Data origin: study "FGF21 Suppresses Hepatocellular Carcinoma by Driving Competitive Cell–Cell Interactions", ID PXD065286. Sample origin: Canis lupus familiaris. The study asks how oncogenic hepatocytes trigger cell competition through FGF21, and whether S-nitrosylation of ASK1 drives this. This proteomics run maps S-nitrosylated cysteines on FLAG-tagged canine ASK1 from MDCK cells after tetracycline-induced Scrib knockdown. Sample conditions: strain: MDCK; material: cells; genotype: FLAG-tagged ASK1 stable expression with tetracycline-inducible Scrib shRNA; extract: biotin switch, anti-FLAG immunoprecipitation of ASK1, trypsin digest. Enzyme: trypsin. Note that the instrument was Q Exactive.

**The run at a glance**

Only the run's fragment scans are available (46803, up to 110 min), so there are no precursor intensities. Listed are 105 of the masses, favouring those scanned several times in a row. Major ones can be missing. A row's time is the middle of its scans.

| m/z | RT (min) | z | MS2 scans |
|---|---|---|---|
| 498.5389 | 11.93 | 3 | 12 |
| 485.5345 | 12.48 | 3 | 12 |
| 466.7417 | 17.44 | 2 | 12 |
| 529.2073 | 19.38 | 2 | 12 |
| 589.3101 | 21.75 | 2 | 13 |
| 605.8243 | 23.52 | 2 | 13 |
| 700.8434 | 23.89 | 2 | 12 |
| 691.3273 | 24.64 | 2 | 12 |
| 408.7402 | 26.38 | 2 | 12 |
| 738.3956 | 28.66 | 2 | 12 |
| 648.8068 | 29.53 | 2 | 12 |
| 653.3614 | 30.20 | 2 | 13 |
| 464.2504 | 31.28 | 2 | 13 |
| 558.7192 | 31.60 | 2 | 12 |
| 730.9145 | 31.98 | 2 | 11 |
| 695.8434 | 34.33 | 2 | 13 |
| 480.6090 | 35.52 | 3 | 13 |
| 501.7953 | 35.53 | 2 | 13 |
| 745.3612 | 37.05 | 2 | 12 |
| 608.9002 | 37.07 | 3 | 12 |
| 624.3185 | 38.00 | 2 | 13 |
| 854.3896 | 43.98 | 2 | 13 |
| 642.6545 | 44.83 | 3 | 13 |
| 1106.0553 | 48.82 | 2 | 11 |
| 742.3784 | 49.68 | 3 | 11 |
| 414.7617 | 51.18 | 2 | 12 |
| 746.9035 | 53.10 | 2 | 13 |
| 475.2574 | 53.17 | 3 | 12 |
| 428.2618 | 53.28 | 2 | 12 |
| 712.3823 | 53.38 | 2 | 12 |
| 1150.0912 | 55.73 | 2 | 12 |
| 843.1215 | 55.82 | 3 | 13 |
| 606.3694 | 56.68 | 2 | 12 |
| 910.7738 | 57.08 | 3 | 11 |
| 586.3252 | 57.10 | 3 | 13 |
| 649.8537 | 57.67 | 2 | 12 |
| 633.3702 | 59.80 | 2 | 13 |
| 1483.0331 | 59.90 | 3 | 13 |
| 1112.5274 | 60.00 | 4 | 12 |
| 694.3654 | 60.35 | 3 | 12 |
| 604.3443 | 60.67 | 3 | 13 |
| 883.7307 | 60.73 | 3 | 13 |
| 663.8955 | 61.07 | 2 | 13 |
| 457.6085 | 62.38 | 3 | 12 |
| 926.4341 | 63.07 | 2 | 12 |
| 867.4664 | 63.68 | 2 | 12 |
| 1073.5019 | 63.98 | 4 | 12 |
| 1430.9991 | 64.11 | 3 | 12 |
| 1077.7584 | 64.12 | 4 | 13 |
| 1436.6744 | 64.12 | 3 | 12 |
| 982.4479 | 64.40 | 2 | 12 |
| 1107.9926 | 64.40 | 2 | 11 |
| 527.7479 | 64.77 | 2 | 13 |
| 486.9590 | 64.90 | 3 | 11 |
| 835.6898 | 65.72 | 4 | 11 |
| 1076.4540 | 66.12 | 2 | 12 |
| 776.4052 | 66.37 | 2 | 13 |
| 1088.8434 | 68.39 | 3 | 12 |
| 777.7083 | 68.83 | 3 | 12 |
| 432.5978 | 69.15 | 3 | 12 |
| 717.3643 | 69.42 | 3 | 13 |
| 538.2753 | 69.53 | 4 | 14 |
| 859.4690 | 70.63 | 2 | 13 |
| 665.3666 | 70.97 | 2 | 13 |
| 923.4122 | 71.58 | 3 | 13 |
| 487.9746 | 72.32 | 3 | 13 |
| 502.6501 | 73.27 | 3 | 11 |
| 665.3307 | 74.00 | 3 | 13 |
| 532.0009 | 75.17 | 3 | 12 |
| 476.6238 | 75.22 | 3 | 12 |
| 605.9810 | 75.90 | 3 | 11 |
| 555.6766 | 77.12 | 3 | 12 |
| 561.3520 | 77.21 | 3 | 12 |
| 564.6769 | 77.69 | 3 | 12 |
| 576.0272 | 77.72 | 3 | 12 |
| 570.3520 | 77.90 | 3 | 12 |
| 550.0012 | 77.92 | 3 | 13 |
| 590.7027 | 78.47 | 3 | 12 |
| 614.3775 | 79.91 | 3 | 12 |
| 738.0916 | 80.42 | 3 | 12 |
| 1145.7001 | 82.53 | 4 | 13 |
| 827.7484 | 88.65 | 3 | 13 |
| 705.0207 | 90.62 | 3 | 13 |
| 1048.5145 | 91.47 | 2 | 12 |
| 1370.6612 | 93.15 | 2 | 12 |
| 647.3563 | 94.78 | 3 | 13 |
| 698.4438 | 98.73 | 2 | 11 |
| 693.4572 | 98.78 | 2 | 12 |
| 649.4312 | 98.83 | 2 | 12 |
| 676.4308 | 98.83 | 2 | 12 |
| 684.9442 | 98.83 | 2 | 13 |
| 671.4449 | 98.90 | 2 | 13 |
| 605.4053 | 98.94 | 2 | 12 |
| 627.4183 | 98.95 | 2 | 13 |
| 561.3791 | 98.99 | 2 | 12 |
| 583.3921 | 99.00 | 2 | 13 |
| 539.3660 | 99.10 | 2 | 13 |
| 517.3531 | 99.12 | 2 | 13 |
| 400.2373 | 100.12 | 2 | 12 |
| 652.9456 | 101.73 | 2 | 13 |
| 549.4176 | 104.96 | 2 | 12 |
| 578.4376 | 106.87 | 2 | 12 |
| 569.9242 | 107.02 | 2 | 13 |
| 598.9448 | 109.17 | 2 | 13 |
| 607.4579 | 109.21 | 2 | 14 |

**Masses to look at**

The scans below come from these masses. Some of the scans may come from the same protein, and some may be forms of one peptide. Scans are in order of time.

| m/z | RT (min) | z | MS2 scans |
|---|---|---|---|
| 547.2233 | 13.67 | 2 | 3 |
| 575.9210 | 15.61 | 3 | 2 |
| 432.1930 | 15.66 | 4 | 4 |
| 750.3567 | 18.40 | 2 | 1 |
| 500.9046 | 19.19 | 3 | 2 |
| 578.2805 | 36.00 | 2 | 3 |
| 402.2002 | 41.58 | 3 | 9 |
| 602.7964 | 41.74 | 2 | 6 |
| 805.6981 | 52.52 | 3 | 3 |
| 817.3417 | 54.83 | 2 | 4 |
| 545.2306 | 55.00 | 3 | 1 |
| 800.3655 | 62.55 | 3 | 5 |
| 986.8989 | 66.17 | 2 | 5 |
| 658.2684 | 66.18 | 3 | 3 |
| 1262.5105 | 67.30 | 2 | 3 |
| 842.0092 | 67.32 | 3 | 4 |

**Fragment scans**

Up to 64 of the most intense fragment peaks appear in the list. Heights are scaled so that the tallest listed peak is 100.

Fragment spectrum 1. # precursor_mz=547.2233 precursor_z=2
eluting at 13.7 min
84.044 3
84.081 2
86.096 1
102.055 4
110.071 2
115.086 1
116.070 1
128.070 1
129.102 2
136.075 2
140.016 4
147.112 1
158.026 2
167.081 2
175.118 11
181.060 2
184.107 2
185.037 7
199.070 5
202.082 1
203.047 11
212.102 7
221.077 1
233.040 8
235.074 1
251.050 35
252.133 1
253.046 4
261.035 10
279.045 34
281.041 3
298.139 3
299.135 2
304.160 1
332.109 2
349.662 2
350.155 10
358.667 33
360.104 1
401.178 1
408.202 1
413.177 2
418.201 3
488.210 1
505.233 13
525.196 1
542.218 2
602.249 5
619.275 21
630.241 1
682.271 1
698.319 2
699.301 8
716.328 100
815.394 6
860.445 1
Candidate: EC[+45.9877]VPNSNER - fairly confident
From: Serotransferrin (TF, Q29443, Bos taurus), a common contaminant
Peak assignments: 84.044 = immonium E-H2O, 102.055 = a1, 175.118 = y1, 184.107 = int PN-CO, 202.082 = int NS, 212.102 = int PN, 251.050 = a2, 261.035 = b2-H2O, 279.045 = b2, 299.135 = int PNS, 304.160 = y2, 349.662 = y6-H2O^2+, 350.155 = y6-NH3^2+, 358.667 = y6^2+, 360.104 = b3-H2O, 401.178 = y3-NH3, 408.202 = y7^2+, 413.177 = int PNSN, 418.201 = y3, 488.210 = y4-NH3, 505.233 = y4, 542.218 = int PNSNE, 602.249 = y5-NH3, 619.275 = y5, 698.319 = y6-H2O, 699.301 = y6-NH3, 716.328 = y6, 815.394 = y7

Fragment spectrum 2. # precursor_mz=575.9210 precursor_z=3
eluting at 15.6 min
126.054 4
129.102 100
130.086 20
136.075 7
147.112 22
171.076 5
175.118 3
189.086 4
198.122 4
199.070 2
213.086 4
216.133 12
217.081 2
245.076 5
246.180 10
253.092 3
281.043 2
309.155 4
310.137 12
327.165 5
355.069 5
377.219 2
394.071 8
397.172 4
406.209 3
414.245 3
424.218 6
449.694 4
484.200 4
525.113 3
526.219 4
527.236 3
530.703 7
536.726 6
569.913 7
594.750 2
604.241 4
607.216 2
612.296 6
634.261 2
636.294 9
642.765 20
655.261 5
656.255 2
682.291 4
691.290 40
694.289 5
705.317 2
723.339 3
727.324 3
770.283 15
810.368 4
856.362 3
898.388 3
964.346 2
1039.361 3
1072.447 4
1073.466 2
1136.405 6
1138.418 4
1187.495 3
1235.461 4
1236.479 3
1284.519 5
Candidate: ESKPPDSSKDEC[+45.9877]MVK - fairly confident
From: Serotransferrin (TF, Q29443, Bos taurus), a common contaminant
Peak assignments: 129.102 = y1-H2O, 130.086 = y1-NH3, 147.112 = y1, 189.086 = a2, 198.122 = int SK-H2O, 199.070 = b2-H2O, 213.086 = int PD, 216.133 = int SK, 217.081 = b2, 245.076 = int DE, 246.180 = y2, 281.043 = int C[+45.9877]M, 310.137 = int PPD, 327.165 = b3-H2O, 377.219 = y3, 394.071 = int DEC[+45.9877], 397.172 = int PPDS, 424.218 = b4-H2O, 449.694 = y7^2+, 484.200 = y8-H2O^2+, 525.113 = int DEC[+45.9877]M, 526.219 = y4, 527.236 = b10-H2O^2+, 536.726 = y9^2+, 569.913 = p-H2O^3+, 612.296 = int PPDSSK, 634.261 = y11-NH3^2+, 636.294 = b6-H2O, 642.765 = y11^2+, 655.261 = y5, 682.291 = y12-H2O^2+, 691.290 = y12^2+, 723.339 = b7-H2O, 770.283 = y6, 810.368 = b8-H2O, 898.388 = y7, 1072.447 = y9, 1284.519 = y11

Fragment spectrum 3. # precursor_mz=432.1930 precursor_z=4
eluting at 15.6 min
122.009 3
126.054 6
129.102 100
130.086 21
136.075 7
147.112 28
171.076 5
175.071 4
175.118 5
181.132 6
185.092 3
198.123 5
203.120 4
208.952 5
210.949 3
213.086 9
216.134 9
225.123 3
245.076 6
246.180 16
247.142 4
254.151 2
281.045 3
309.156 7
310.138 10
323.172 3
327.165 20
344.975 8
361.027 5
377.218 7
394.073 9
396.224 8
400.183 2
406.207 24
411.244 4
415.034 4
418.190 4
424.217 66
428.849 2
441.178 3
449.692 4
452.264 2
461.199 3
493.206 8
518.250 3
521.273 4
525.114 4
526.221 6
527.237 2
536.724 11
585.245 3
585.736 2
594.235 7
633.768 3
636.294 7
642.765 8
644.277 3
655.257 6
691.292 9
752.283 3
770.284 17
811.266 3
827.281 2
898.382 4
The same neutral mass as scan 2, at another charge and at about the same time. Shared peaks include scan 2's y4, y5, y6, y7, y7^2+, y9^2+, y11^2+ and y12^2+.
Candidate: ESKPPDSSKDEC[+45.9877]MVK - fairly confident
From: Serotransferrin (TF, Q29443, Bos taurus), a common contaminant
Peak assignments: 129.102 = y1-H2O, 130.086 = y1-NH3, 147.112 = y1, 175.071 = int SS, 185.092 = int PD-CO, 198.123 = int SK-H2O, 213.086 = int PD, 216.134 = int SK, 245.076 = int DE, 246.180 = y2, 281.045 = int C[+45.9877]M, 310.138 = int PPD, 327.165 = b3-H2O, 377.218 = y3, 394.073 = int DEC[+45.9877], 418.190 = int DSSK, 424.217 = b4-H2O, 428.849 = y11^3+, 441.178 = y7-NH3^2+, 449.692 = y7^2+, 461.199 = y12^3+, 493.206 = y8^2+, 521.273 = b5-H2O, 525.114 = int DEC[+45.9877]M, 526.221 = y4, 527.237 = b10-H2O^2+, 536.724 = y9^2+, 594.235 = y10^2+, 633.768 = y11-H2O^2+, 636.294 = b6-H2O, 642.765 = y11^2+, 655.257 = y5, 691.292 = y12^2+, 752.283 = y6-H2O, 770.284 = y6, 898.382 = y7

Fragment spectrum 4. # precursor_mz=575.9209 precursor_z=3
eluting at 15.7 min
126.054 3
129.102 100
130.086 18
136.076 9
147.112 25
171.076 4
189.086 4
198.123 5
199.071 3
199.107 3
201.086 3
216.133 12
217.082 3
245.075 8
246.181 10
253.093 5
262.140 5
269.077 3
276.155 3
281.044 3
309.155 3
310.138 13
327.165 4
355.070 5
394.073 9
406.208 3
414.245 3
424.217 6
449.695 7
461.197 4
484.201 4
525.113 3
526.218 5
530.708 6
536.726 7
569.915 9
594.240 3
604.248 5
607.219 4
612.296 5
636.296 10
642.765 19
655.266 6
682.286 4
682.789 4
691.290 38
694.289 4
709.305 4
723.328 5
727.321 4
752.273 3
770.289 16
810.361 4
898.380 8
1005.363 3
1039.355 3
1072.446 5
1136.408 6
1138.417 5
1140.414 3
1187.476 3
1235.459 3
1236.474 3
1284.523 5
Same precursor as scan 2 and at about the same time. Shared peaks include scan 2's y6, y7, y7^2+, y9, y9^2+, y11, y11^2+ and y12^2+.
Candidate: ESKPPDSSKDEC[+45.9877]MVK - fairly confident
From: Serotransferrin (TF, Q29443, Bos taurus), a common contaminant
Peak assignments: 129.102 = y1-H2O, 130.086 = y1-NH3, 147.112 = y1, 189.086 = a2, 198.123 = int SK-H2O, 199.071 = b2-H2O, 216.133 = int SK, 217.082 = b2, 245.075 = int DE, 246.181 = y2, 281.044 = int C[+45.9877]M, 310.138 = int PPD, 327.165 = b3-H2O, 394.073 = int DEC[+45.9877], 424.217 = b4-H2O, 449.695 = y7^2+, 461.197 = y12^3+, 484.201 = y8-H2O^2+, 525.113 = int DEC[+45.9877]M, 526.218 = y4, 536.726 = y9^2+, 569.915 = p-H2O^3+, 594.240 = y10^2+, 612.296 = int PPDSSK, 636.296 = b6-H2O, 642.765 = y11^2+, 655.266 = y5, 682.286 = y12-H2O^2+, 682.789 = y12-H2O^2+ 13C, 691.290 = y12^2+, 723.328 = b7-H2O, 752.273 = y6-H2O, 770.289 = y6, 810.361 = b8-H2O, 898.380 = y7, 1072.446 = y9, 1187.476 = y10, 1284.523 = y11

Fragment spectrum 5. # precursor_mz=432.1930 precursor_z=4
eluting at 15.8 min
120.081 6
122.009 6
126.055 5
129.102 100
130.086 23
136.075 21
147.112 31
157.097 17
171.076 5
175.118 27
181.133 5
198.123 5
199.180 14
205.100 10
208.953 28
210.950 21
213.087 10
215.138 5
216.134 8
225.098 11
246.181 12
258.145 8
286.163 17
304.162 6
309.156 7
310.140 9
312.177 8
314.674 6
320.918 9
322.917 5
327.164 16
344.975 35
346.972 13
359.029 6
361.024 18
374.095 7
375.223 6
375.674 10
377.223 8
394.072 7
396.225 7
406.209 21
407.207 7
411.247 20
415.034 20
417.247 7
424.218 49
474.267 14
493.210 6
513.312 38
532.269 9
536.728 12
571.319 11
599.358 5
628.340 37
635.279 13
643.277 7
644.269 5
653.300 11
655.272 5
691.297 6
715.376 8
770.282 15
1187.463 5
Same precursor as scan 3 and at about the same time. Shared peaks include scan 3's y1, y2, y3, y5, y6, y8^2+, y9^2+ and y12^2+.
Candidate: ESKPPDSSKDEC[+45.9877]MVK - fairly confident
From: Serotransferrin (TF, Q29443, Bos taurus), a common contaminant
Peak assignments: 129.102 = y1-H2O, 130.086 = y1-NH3, 147.112 = y1, 246.181 = y2, 310.140 = int PPD, 327.164 = b3-H2O, 377.223 = y3, 394.072 = int DEC[+45.9877], 424.218 = b4-H2O, 493.210 = y8^2+, 536.728 = y9^2+, 655.272 = y5, 691.297 = y12^2+, 770.282 = y6, 1187.463 = y10

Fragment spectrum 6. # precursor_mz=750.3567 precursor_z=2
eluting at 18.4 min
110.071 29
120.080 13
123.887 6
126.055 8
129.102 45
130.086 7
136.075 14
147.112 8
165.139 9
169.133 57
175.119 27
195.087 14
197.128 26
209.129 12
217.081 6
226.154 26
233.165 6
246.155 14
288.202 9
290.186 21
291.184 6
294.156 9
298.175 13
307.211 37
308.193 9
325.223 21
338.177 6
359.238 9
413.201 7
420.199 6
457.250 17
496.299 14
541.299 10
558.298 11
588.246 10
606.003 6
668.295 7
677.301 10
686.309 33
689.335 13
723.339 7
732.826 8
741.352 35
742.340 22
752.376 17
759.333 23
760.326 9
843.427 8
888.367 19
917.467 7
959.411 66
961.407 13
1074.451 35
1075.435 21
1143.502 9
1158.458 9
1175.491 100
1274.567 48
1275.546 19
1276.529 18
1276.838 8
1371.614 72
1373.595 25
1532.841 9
Candidate: KPVTDAENC[+45.9877]HLAR - fairly confident
From: Serotransferrin (TF, Q29443, Bos taurus), a common contaminant
Peak assignments: 110.071 = immonium H, 169.133 = int PV-CO, 175.119 = y1, 197.128 = int PV, 209.129 = b2-NH3, 217.081 = int TD, 226.154 = b2, 246.155 = y2, 298.175 = int PVT, 307.211 = b3-H2O, 308.193 = b3-NH3, 325.223 = b3, 359.238 = y3, 413.201 = int PVTD, 496.299 = y4, 541.299 = b5, 588.246 = y10^2+, 677.301 = y12-H2O^2+, 686.309 = y12^2+, 741.352 = p-H2O^2+, 759.333 = y6, 888.367 = y7, 959.411 = y8, 1074.451 = y9, 1158.458 = y10-NH3, 1175.491 = y10, 1274.567 = y11, 1371.614 = y12

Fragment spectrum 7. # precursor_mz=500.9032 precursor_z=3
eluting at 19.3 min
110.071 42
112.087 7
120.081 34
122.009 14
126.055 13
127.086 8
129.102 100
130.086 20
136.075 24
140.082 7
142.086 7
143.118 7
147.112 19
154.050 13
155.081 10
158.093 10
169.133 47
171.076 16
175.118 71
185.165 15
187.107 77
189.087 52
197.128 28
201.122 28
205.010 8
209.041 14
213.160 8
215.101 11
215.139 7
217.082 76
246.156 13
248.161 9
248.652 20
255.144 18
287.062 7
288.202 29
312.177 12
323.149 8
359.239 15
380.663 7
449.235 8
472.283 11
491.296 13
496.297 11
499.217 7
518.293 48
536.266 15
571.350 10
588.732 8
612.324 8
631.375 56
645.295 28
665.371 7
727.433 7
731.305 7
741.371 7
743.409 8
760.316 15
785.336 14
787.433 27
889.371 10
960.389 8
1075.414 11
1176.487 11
Compared with scan 6, the neutral mass is about 0.99 Da heavier. The peaks in common include scan 6's y1, y2, y3 and y4. Shifted by that mass, divided by the ion's charge: scan 6's y6 to 760.316, y7 to 889.371, y8 to 960.389, y10 to 1176.487, y10^2+ to 588.732.
Candidate: KPVTDAEN[+0.9840]C[+45.9877]HLAR - fairly confident
From: Serotransferrin (TF, Q29443, Bos taurus), a common contaminant
Peak assignments: 110.071 = immonium H, 112.087 = immonium R-NH3, 158.093 = y1-NH3, 175.118 = y1, 246.156 = y2, 248.652 = y4^2+, 323.149 = y5^2+, 359.239 = y3, 380.663 = y6^2+, 496.297 = y4, 588.732 = y10^2+, 612.324 = b6, 645.295 = y5, 741.371 = b7, 760.316 = y6, 889.371 = y7, 960.389 = y8, 1075.414 = y9, 1176.487 = y10

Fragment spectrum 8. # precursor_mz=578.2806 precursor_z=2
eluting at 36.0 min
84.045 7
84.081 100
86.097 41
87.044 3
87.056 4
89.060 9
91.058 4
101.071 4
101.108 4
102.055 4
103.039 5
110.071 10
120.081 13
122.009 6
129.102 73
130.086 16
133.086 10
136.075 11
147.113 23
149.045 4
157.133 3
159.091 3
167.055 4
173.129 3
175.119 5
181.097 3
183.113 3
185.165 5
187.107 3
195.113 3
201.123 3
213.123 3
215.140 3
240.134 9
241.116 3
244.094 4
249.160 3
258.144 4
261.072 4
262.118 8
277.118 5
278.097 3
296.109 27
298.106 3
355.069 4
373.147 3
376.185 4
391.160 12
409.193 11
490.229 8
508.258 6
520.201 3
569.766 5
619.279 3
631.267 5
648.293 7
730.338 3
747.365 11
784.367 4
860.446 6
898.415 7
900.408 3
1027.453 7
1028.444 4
Candidate: KENFEVLC[+45.9877]K - fairly confident
From: Serotransferrin (TF, Q29443, Bos taurus), a common contaminant
Peak assignments: 84.045 = immonium E-H2O, 84.081 = immonium K-NH3, 86.097 = immonium L/I, 87.056 = immonium N, 101.108 = a1, 102.055 = immonium E, 120.081 = immonium F, 129.102 = y1-H2O, 130.086 = y1-NH3, 147.113 = y1, 240.134 = b2-H2O, 241.116 = b2-NH3, 258.144 = b2, 278.097 = y2-H2O, 296.109 = y2, 373.147 = int ENF-H2O, 376.185 = int FEV, 391.160 = int ENF, 409.193 = y3, 490.229 = int NFEV, 508.258 = y4, 520.201 = int ENFE, 569.766 = p-NH3^2+, 631.267 = b5-NH3, 648.293 = b5, 730.338 = b6-NH3, 747.365 = b6, 784.367 = y6, 860.446 = b7, 898.415 = y7, 1027.453 = y8

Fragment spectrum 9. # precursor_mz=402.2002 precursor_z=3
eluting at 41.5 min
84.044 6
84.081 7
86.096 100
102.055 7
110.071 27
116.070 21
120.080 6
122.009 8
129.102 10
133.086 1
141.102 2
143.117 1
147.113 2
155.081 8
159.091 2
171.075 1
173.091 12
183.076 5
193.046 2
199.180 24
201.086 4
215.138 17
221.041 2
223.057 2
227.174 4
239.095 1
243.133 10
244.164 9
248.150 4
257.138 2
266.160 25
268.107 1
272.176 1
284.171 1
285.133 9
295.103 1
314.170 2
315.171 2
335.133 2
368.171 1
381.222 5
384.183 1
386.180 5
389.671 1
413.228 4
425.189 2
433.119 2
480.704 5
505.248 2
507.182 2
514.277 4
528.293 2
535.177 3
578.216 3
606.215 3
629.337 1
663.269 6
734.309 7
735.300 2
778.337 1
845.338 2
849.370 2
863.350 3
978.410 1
Candidate: LLEAC[+45.9877]TFHKP - fairly confident
From: Serotransferrin (TF, Q29443, Bos taurus), a common contaminant
Peak assignments: 84.044 = immonium E-H2O, 84.081 = immonium K-NH3, 86.096 = immonium L/I, 102.055 = immonium E, 110.071 = immonium H, 116.070 = y1, 120.080 = immonium F, 173.091 = int EA-CO, 183.076 = int EA-H2O, 193.046 = int AC[+45.9877]-CO, 199.180 = a2, 201.086 = int EA, 215.138 = int LE-CO, 221.041 = int AC[+45.9877], 227.174 = b2, 243.133 = int LE, 244.164 = y2, 257.138 = int FH-CO, 266.160 = int HK, 285.133 = int FH, 314.170 = int LEA, 315.171 = y5^2+, 368.171 = int TFH-H2O, 381.222 = y3, 386.180 = int TFH, 389.671 = y6^2+, 413.228 = int FHK, 425.189 = y7^2+, 480.704 = y8-H2O^2+, 514.277 = int TFHK, 528.293 = y4, 535.177 = int C[+45.9877]TFH, 629.337 = y5, 778.337 = y6, 849.370 = y7, 978.410 = y8

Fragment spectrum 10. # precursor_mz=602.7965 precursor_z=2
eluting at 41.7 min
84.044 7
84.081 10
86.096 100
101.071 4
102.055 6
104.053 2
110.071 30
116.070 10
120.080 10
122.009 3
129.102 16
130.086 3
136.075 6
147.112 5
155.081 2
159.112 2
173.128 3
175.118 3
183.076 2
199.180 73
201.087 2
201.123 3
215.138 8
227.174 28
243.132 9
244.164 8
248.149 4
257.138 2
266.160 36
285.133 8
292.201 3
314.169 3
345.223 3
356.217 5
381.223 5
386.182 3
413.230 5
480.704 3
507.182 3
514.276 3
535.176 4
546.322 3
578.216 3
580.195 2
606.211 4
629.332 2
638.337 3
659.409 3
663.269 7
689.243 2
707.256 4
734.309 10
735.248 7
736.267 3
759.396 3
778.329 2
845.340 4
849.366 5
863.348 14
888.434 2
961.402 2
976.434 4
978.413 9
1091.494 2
Same neutral mass as scan 9, at another charge and at about the same time. Shared peaks include scan 9's b2, y1, y2, y3, y5, y6, y7 and y8.
Candidate: LLEAC[+45.9877]TFHKP - fairly confident
From: Serotransferrin (TF, Q29443, Bos taurus), a common contaminant
Peak assignments: 84.044 = immonium E-H2O, 84.081 = immonium K-NH3, 86.096 = immonium L/I, 102.055 = immonium E, 110.071 = immonium H, 116.070 = y1, 120.080 = immonium F, 183.076 = int EA-H2O, 199.180 = a2, 201.087 = int EA, 215.138 = int LE-CO, 227.174 = b2, 243.132 = int LE, 244.164 = y2, 257.138 = int FH-CO, 266.160 = int HK, 285.133 = int FH, 314.169 = int LEA, 356.217 = b3, 381.223 = y3, 386.182 = int TFH, 413.230 = int FHK, 480.704 = y8-H2O^2+, 514.276 = int TFHK, 535.176 = int C[+45.9877]TFH, 629.332 = y5, 778.329 = y6, 849.366 = y7, 978.413 = y8, 1091.494 = y9

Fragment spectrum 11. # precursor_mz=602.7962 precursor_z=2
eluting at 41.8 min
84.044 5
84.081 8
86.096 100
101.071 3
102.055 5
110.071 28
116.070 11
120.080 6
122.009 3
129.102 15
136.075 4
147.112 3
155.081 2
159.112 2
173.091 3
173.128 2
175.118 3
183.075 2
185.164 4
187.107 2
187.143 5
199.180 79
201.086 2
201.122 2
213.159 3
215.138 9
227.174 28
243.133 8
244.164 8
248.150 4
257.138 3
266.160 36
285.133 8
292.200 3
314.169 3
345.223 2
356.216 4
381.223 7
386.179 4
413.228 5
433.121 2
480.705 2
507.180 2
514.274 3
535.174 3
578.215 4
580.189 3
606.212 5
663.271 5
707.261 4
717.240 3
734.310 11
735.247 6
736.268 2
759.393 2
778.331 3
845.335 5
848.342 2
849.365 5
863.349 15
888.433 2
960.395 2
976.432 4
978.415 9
Same precursor as scan 10 and at about the same time. Recurring here: that scan's b2, b3, y1, y2, y3, y6, y7 and y8.
Candidate: LLEAC[+45.9877]TFHKP - fairly confident
From: Serotransferrin (TF, Q29443, Bos taurus), a common contaminant
Peak assignments: 84.044 = immonium E-H2O, 84.081 = immonium K-NH3, 86.096 = immonium L/I, 102.055 = immonium E, 110.071 = immonium H, 116.070 = y1, 120.080 = immonium F, 173.091 = int EA-CO, 183.075 = int EA-H2O, 199.180 = a2, 201.086 = int EA, 215.138 = int LE-CO, 227.174 = b2, 243.133 = int LE, 244.164 = y2, 257.138 = int FH-CO, 266.160 = int HK, 285.133 = int FH, 314.169 = int LEA, 356.216 = b3, 381.223 = y3, 386.179 = int TFH, 413.228 = int FHK, 480.705 = y8-H2O^2+, 514.274 = int TFHK, 535.174 = int C[+45.9877]TFH, 778.331 = y6, 849.365 = y7, 960.395 = y8-H2O, 978.415 = y8

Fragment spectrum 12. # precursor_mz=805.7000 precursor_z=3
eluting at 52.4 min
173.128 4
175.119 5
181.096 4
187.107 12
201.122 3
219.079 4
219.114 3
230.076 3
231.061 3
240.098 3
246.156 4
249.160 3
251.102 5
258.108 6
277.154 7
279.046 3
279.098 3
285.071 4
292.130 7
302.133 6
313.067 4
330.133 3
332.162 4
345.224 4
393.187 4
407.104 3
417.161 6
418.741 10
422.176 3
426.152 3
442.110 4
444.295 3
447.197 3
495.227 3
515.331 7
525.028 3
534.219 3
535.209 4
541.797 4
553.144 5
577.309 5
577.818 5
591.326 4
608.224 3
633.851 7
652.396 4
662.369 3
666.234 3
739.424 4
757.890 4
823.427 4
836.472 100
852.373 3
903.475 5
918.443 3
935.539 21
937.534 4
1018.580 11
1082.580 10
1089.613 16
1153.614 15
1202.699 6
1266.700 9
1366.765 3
Candidate: SVDDYQEC[+45.9877]YLAM[+15.9949]VPSHAVVAR - fairly confident
From: Serotransferrin (TF, Q29443, Bos taurus), a common contaminant
Peak assignments: 175.119 = y1, 187.107 = b2, 219.079 = int AM[+15.9949], 231.061 = int DD, 240.098 = int QE-H2O, 246.156 = y2, 249.160 = int YL-CO, 251.102 = int DY-CO, 258.108 = int QE, 277.154 = int YL, 279.046 = int EC[+45.9877], 279.098 = int DY, 285.071 = int C[+45.9877]Y-CO, 292.130 = int YQ, 302.133 = b3, 313.067 = int C[+45.9877]Y, 332.162 = int LAM[+15.9949], 345.224 = y3, 393.187 = int PSHA, 407.104 = int QEC[+45.9877], 417.161 = b4, 418.741 = y8^2+, 426.152 = int C[+45.9877]YL, 442.110 = int EC[+45.9877]Y, 444.295 = y4, 495.227 = int YLAM[+15.9949], 515.331 = y5, 541.797 = y10^2+, 577.309 = y11^2+, 591.326 = int PSHAVV, 633.851 = y12^2+, 652.396 = y6, 739.424 = y7, 836.472 = y8, 918.443 = y16^2+, 935.539 = y9, 1018.580 = y10-CH4SO, 1082.580 = y10, 1089.613 = y11-CH4SO, 1153.614 = y11, 1202.699 = y12-CH4SO, 1266.700 = y12

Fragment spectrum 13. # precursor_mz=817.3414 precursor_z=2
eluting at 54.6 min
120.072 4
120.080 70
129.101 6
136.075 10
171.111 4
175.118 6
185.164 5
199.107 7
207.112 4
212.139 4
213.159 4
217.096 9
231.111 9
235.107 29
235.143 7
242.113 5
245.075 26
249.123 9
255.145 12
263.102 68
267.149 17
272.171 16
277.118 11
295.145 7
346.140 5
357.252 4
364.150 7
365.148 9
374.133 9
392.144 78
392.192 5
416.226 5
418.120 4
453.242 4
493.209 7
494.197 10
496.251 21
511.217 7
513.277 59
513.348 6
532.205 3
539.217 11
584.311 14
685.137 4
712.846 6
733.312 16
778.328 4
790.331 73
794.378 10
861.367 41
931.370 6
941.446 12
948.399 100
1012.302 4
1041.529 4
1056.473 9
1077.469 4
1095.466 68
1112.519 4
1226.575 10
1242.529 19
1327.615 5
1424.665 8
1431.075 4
Candidate: FDEFFSAGC[+45.9877]APGSPR - fairly confident
From: Serotransferrin (TF, Q29443, Bos taurus), a common contaminant
Peak assignments: 120.080 = immonium F, 175.118 = y1, 235.107 = a2, 242.113 = int PGS, 245.075 = int DE, 249.123 = int EF-CO, 255.145 = y2-NH3, 263.102 = b2, 267.149 = int FF-CO, 272.171 = y2, 277.118 = int EF, 295.145 = int FF, 364.150 = a3, 374.133 = b3-H2O, 392.144 = b3, 416.226 = y4, 496.251 = y5-NH3, 511.217 = a4, 513.277 = y5, 539.217 = b4, 584.311 = y6, 733.312 = y7, 790.331 = y8, 861.367 = y9, 931.370 = y10-NH3, 948.399 = y10, 1095.466 = y11, 1242.529 = y12

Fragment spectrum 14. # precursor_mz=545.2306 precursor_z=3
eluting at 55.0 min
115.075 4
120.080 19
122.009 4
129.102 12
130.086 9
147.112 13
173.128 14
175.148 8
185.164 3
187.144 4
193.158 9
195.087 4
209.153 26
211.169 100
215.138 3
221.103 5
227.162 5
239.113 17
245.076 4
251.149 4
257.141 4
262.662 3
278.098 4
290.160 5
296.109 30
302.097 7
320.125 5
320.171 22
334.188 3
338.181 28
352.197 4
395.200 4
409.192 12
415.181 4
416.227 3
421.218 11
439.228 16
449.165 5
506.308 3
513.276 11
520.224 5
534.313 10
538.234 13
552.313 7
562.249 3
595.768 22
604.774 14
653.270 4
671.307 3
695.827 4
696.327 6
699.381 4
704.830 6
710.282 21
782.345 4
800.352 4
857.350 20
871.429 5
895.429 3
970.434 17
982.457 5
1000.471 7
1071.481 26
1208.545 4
Candidate: FDEFFSAGC[+45.9877]APGSPR - tentative
From: Serotransferrin (TF, Q29443, Bos taurus), a common contaminant, if the peptide is right
Peak assignments: 120.080 = immonium F, 257.141 = y5^2+, 416.227 = y4, 513.276 = y5

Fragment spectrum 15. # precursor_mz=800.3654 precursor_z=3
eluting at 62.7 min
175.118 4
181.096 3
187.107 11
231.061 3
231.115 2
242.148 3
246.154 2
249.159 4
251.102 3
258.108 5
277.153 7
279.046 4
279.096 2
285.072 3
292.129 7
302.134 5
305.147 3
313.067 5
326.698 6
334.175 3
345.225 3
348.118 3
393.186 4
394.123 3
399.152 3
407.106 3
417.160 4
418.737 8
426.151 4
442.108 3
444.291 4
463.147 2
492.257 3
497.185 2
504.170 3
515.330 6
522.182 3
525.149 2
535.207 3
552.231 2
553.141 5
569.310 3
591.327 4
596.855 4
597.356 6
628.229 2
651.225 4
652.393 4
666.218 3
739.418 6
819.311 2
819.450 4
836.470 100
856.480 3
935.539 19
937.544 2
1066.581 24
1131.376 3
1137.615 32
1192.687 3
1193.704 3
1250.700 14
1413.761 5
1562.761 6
Compared with scan 12, the neutral mass is about 16.00 Da lighter. The peaks in common include scan 12's y3, y4, y5, y6, y7, y8, y8^2+ and y9. Moved by the same mass, divided by the ion's charge: scan 12's y10 to 1066.581, y11 to 1137.615, y11^2+ to 569.310, y12 to 1250.700.
Candidate: SVDDYQEC[+45.9877]YLAMVPSHAVVAR - fairly confident
From: Serotransferrin (TF, Q29443, Bos taurus), a common contaminant
Peak assignments: 175.118 = y1, 187.107 = b2, 231.061 = int DD, 231.115 = int MV, 246.154 = y2, 249.159 = int YL-CO, 251.102 = int DY-CO, 258.108 = int QE, 277.153 = int YL, 279.046 = int EC[+45.9877], 279.096 = int DY, 285.072 = int C[+45.9877]Y-CO, 292.129 = int YQ, 302.134 = b3, 313.067 = int C[+45.9877]Y, 326.698 = y6^2+, 345.225 = y3, 393.186 = int PSHA, 394.123 = int DDY, 399.152 = b4-H2O, 407.106 = int QEC[+45.9877], 417.160 = b4, 418.737 = y8^2+, 426.151 = int C[+45.9877]YL, 442.108 = int EC[+45.9877]Y, 444.291 = y4, 492.257 = int PSHAV, 497.185 = int C[+45.9877]YLA, 515.330 = y5, 522.182 = int DDYQ, 569.310 = y11^2+, 591.327 = int PSHAVV, 652.393 = y6, 739.418 = y7, 819.311 = b7-H2O, 819.450 = y8-NH3, 836.470 = y8, 935.539 = y9, 1066.581 = y10, 1131.376 = b9-H2O, 1137.615 = y11, 1250.700 = y12, 1413.761 = y13, 1562.761 = y14

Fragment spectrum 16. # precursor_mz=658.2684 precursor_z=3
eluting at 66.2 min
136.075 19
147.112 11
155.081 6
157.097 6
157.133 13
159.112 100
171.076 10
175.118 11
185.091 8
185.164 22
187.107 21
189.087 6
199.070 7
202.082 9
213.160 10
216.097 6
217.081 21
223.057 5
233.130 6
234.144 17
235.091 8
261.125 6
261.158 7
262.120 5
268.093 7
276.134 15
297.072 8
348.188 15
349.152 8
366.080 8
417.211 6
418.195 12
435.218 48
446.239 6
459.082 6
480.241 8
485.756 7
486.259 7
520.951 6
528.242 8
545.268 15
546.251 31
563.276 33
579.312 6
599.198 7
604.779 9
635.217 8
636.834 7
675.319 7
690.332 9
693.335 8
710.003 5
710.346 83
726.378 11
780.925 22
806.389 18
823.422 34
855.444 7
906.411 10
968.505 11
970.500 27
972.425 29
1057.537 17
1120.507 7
Candidate: SVTDC[+45.9877]TSNFC[+45.9877]LFQSNSK - fairly confident
From: Serotransferrin (TF, Q29443, Bos taurus), a common contaminant
Peak assignments: 147.112 = y1, 159.112 = a2, 171.076 = int TS-H2O, 187.107 = b2, 189.087 = int TS, 199.070 = int TD-H2O, 202.082 = int SN, 216.097 = int QS, 217.081 = int TD, 234.144 = y2, 261.158 = int LF, 262.120 = int NF, 276.134 = int FQ, 297.072 = int FC[+45.9877], 348.188 = y3, 349.152 = int SNF, 366.080 = int TDC[+45.9877], 417.211 = y4-H2O, 418.195 = y4-NH3, 435.218 = y4, 545.268 = y5-H2O, 546.251 = y5-NH3, 563.276 = y5, 635.217 = b6-H2O, 710.346 = y6, 823.422 = y7, 972.425 = y8

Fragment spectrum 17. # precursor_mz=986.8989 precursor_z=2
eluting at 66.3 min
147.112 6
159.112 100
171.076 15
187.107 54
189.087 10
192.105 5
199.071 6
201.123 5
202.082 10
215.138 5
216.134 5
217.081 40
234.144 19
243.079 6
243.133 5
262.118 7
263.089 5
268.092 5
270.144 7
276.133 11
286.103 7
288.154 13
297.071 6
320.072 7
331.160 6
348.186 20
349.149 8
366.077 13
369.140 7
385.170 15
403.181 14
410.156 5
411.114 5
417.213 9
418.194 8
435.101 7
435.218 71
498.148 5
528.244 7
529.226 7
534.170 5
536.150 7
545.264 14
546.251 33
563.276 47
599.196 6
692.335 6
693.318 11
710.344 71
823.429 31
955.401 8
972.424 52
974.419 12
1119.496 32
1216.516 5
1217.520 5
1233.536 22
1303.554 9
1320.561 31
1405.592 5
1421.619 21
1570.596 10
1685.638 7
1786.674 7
Same neutral mass as scan 16, in a different charge state and at about the same time. The peaks in common include that scan's y1, y2, y3, y4, y5, y6, y7 and y8.
Candidate: SVTDC[+45.9877]TSNFC[+45.9877]LFQSNSK - fairly confident
From: Serotransferrin (TF, Q29443, Bos taurus), a common contaminant
Peak assignments: 147.112 = y1, 159.112 = a2, 171.076 = int TS-H2O, 187.107 = b2, 189.087 = int TS, 199.071 = int TD-H2O, 201.123 = int VT, 202.082 = int SN, 216.134 = y2-H2O, 217.081 = int TD, 234.144 = y2, 262.118 = int NF, 263.089 = int C[+45.9877]L, 270.144 = b3-H2O, 276.133 = int FQ, 288.154 = b3, 297.071 = int FC[+45.9877], 331.160 = y3-NH3, 348.186 = y3, 349.149 = int SNF, 366.077 = int TDC[+45.9877], 385.170 = b4-H2O, 403.181 = b4, 410.156 = int FC[+45.9877]L, 411.114 = int NFC[+45.9877], 418.194 = y4-NH3, 435.218 = y4, 498.148 = int SNFC[+45.9877], 534.170 = b5-H2O, 545.264 = y5-H2O, 546.251 = y5-NH3, 563.276 = y5, 692.335 = y6-H2O, 693.318 = y6-NH3, 710.344 = y6, 823.429 = y7, 955.401 = y8-NH3, 972.424 = y8, 1119.496 = y9, 1216.516 = y10-NH3, 1217.520 = y10-NH3 13C, 1233.536 = y10, 1320.561 = y11, 1421.619 = y12, 1570.596 = y13, 1685.638 = y14, 1786.674 = y15

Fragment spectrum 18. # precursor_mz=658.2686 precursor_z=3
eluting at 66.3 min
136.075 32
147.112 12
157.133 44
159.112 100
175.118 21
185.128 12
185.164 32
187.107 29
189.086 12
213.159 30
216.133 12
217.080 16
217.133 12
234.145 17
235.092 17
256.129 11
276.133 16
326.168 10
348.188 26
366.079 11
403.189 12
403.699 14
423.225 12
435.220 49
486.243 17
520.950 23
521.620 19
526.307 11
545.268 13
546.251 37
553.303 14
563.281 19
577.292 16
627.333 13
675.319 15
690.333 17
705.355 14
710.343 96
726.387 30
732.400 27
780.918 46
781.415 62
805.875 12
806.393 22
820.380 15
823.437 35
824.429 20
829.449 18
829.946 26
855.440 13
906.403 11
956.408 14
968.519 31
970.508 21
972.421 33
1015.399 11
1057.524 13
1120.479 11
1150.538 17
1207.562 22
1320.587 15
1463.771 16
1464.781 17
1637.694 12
Same precursor as scan 16 and at about the same time. Shared peaks include that scan's y1, y2, y3, y4, y5, y6, y7 and y8.
Candidate: SVTDC[+45.9877]TSNFC[+45.9877]LFQSNSK - fairly confident
From: Serotransferrin (TF, Q29443, Bos taurus), a common contaminant
Peak assignments: 147.112 = y1, 159.112 = a2, 187.107 = b2, 216.133 = y2-H2O, 234.145 = y2, 348.188 = y3, 366.079 = int TDC[+45.9877], 403.189 = b4, 403.699 = y7-NH3^2+, 435.220 = y4, 545.268 = y5-H2O, 546.251 = y5-NH3, 563.281 = y5, 710.343 = y6, 806.393 = y7-NH3, 823.437 = y7, 972.421 = y8, 1320.587 = y11

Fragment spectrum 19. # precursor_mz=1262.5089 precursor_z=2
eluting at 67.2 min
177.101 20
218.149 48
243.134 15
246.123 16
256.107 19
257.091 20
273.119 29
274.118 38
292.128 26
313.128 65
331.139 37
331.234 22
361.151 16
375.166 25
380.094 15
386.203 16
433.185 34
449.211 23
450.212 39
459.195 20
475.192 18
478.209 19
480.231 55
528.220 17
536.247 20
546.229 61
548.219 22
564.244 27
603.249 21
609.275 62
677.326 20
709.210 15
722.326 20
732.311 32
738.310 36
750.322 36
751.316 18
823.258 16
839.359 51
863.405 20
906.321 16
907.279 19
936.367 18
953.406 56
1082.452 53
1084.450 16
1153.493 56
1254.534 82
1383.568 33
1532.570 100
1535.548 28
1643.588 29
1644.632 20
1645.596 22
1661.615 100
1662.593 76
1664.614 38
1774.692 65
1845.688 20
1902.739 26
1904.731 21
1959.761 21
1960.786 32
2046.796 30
Candidate: WSGFSGGAIEC[+45.9877]ETAENTEEC[+45.9877]IAK - fairly confident
From: Serotransferrin (TF, Q29443, Bos taurus), a common contaminant
Peak assignments: 218.149 = y2, 243.134 = int IE, 246.123 = a2, 256.107 = b2-H2O, 273.119 = int SGGA, 274.118 = b2, 292.128 = int SGF, 313.128 = b3-H2O, 331.139 = b3, 331.234 = y3, 380.094 = int C[+45.9877]ET, 450.212 = a4, 478.209 = b4, 480.231 = y4, 609.275 = y5, 722.326 = a8, 732.311 = b8-H2O, 738.310 = y6, 750.322 = b8, 839.359 = y7, 863.405 = b9, 936.367 = y8-NH3, 953.406 = y8, 1082.452 = y9, 1153.493 = y10, 1254.534 = y11, 1383.568 = y12, 1532.570 = y13, 1643.588 = y14-H2O, 1661.615 = y14, 1774.692 = y15, 1902.739 = y17, 1959.761 = y18, 2046.796 = y19

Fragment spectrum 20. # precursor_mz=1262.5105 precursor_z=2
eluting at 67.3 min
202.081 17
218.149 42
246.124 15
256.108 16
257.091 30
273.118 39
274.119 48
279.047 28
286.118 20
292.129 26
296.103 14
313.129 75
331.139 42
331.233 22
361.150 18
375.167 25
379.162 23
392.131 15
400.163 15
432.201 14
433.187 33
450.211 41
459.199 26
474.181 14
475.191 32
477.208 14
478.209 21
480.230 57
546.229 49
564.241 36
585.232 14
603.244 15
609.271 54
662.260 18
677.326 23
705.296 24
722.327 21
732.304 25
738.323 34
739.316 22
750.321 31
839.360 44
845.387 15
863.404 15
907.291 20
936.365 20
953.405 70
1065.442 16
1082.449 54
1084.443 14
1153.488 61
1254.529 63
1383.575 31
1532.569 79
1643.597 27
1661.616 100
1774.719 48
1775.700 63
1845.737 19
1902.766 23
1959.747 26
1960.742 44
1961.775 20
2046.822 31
The same precursor as scan 19 and at about the same time. Recurring here: scan 19's y10, y11, y12, y13, y14, y15, y17 and y19.
Candidate: WSGFSGGAIEC[+45.9877]ETAENTEEC[+45.9877]IAK - fairly confident
From: Serotransferrin (TF, Q29443, Bos taurus), a common contaminant
Peak assignments: 202.081 = int SGG, 218.149 = y2, 246.124 = a2, 256.108 = b2-H2O, 273.118 = int SGGA, 274.119 = b2, 279.047 = int EC[+45.9877], 292.129 = int SGF, 313.129 = b3-H2O, 331.139 = b3, 331.233 = y3, 379.162 = int SGFS, 392.131 = int IEC[+45.9877], 450.211 = a4, 474.181 = int ENTE, 478.209 = b4, 480.230 = y4, 609.271 = y5, 722.327 = a8, 732.304 = b8-H2O, 738.323 = y6, 750.321 = b8, 839.360 = y7, 845.387 = b9-H2O, 863.404 = b9, 953.405 = y8, 1082.449 = y9, 1153.488 = y10, 1254.529 = y11, 1383.575 = y12, 1532.569 = y13, 1643.597 = y14-H2O, 1661.616 = y14, 1774.719 = y15, 1845.737 = y16, 1902.766 = y17, 2046.822 = y19

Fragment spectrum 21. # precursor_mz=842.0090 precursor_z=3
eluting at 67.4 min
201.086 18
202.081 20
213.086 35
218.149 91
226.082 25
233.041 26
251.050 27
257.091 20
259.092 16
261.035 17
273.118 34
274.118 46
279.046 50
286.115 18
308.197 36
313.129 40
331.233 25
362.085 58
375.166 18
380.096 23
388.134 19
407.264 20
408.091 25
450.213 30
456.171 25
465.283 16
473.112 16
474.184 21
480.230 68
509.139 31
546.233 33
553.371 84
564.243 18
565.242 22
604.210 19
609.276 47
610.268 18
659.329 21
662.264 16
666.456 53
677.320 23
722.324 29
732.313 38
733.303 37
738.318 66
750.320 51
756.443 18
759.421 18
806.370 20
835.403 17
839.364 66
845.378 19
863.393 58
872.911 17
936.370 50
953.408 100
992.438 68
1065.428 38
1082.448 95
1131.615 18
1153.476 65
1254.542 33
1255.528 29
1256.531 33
The same neutral mass as scan 20, at another charge and at about the same time. The peaks in common include scan 20's y4, y5, y6, y7, y8, y9, y10 and y11.
Candidate: WSGFSGGAIEC[+45.9877]ETAENTEEC[+45.9877]IAK - fairly confident
From: Serotransferrin (TF, Q29443, Bos taurus), a common contaminant
Peak assignments: 201.086 = int AE, 202.081 = int SGG, 218.149 = y2, 251.050 = int EC[+45.9877]-CO, 259.092 = int EE, 261.035 = int EC[+45.9877]-H2O, 273.118 = int SGGA, 274.118 = b2, 279.046 = int EC[+45.9877], 313.129 = b3-H2O, 331.233 = y3, 362.085 = int C[+45.9877]ET-H2O, 380.096 = int C[+45.9877]ET, 408.091 = int EC[+45.9877]E, 474.184 = int ENTE, 480.230 = y4, 509.139 = int EC[+45.9877]ET, 565.242 = b5, 609.276 = y5, 722.324 = a8, 732.313 = b8-H2O, 738.318 = y6, 750.320 = b8, 839.364 = y7, 845.378 = b9-H2O, 863.393 = b9, 936.370 = y8-NH3, 953.408 = y8, 992.438 = b10, 1065.428 = y9-NH3, 1082.448 = y9, 1153.476 = y10, 1254.542 = y11

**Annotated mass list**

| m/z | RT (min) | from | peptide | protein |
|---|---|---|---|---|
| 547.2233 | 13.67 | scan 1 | EC[+45.9877]VPNSNER | TF of Bos taurus, a contaminant |
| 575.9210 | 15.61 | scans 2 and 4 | ESKPPDSSKDEC[+45.9877]MVK | TF of Bos taurus, a contaminant |
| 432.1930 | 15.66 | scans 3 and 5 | ESKPPDSSKDEC[+45.9877]MVK | TF of Bos taurus, a contaminant |
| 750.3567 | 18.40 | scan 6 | KPVTDAENC[+45.9877]HLAR | TF of Bos taurus, a contaminant |
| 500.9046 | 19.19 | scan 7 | KPVTDAEN[+0.9840]C[+45.9877]HLAR | TF of Bos taurus, a contaminant |
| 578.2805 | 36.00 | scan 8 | KENFEVLC[+45.9877]K | TF of Bos taurus, a contaminant |
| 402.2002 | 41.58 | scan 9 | LLEAC[+45.9877]TFHKP | TF of Bos taurus, a contaminant |
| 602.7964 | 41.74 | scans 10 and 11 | LLEAC[+45.9877]TFHKP | TF of Bos taurus, a contaminant |
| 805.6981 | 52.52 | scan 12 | SVDDYQEC[+45.9877]YLAM[+15.9949]VPSHAVVAR | TF of Bos taurus, a contaminant |
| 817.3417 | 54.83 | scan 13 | FDEFFSAGC[+45.9877]APGSPR | TF of Bos taurus, a contaminant |
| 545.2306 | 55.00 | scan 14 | FDEFFSAGC[+45.9877]APGSPR (uncertain) | TF of Bos taurus, a contaminant, if the peptide is right |
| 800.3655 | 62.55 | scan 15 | SVDDYQEC[+45.9877]YLAMVPSHAVVAR | TF of Bos taurus, a contaminant |
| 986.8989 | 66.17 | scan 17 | SVTDC[+45.9877]TSNFC[+45.9877]LFQSNSK | TF of Bos taurus, a contaminant |
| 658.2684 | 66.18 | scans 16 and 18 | SVTDC[+45.9877]TSNFC[+45.9877]LFQSNSK | TF of Bos taurus, a contaminant |
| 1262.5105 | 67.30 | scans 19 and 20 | WSGFSGGAIEC[+45.9877]ETAENTEEC[+45.9877]IAK | TF of Bos taurus, a contaminant |
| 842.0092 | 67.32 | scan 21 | WSGFSGGAIEC[+45.9877]ETAENTEEC[+45.9877]IAK | TF of Bos taurus, a contaminant |

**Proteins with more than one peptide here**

- Scans 1, 2, 3, 4, 5, 6, 7, 8, 9, 10, 11, 12, 13, 15, 16, 17, 18, 19, 20 and 21: 9 peptides of Serotransferrin (TF, Q29443, Bos taurus), a common contaminant. These scans cover residues 257-277, 351-365, 380-402, 499-513, 531-539, 582-590, 595-607, 637-653 and 695-704 of its 704 residues. Scan 14 may belong here too.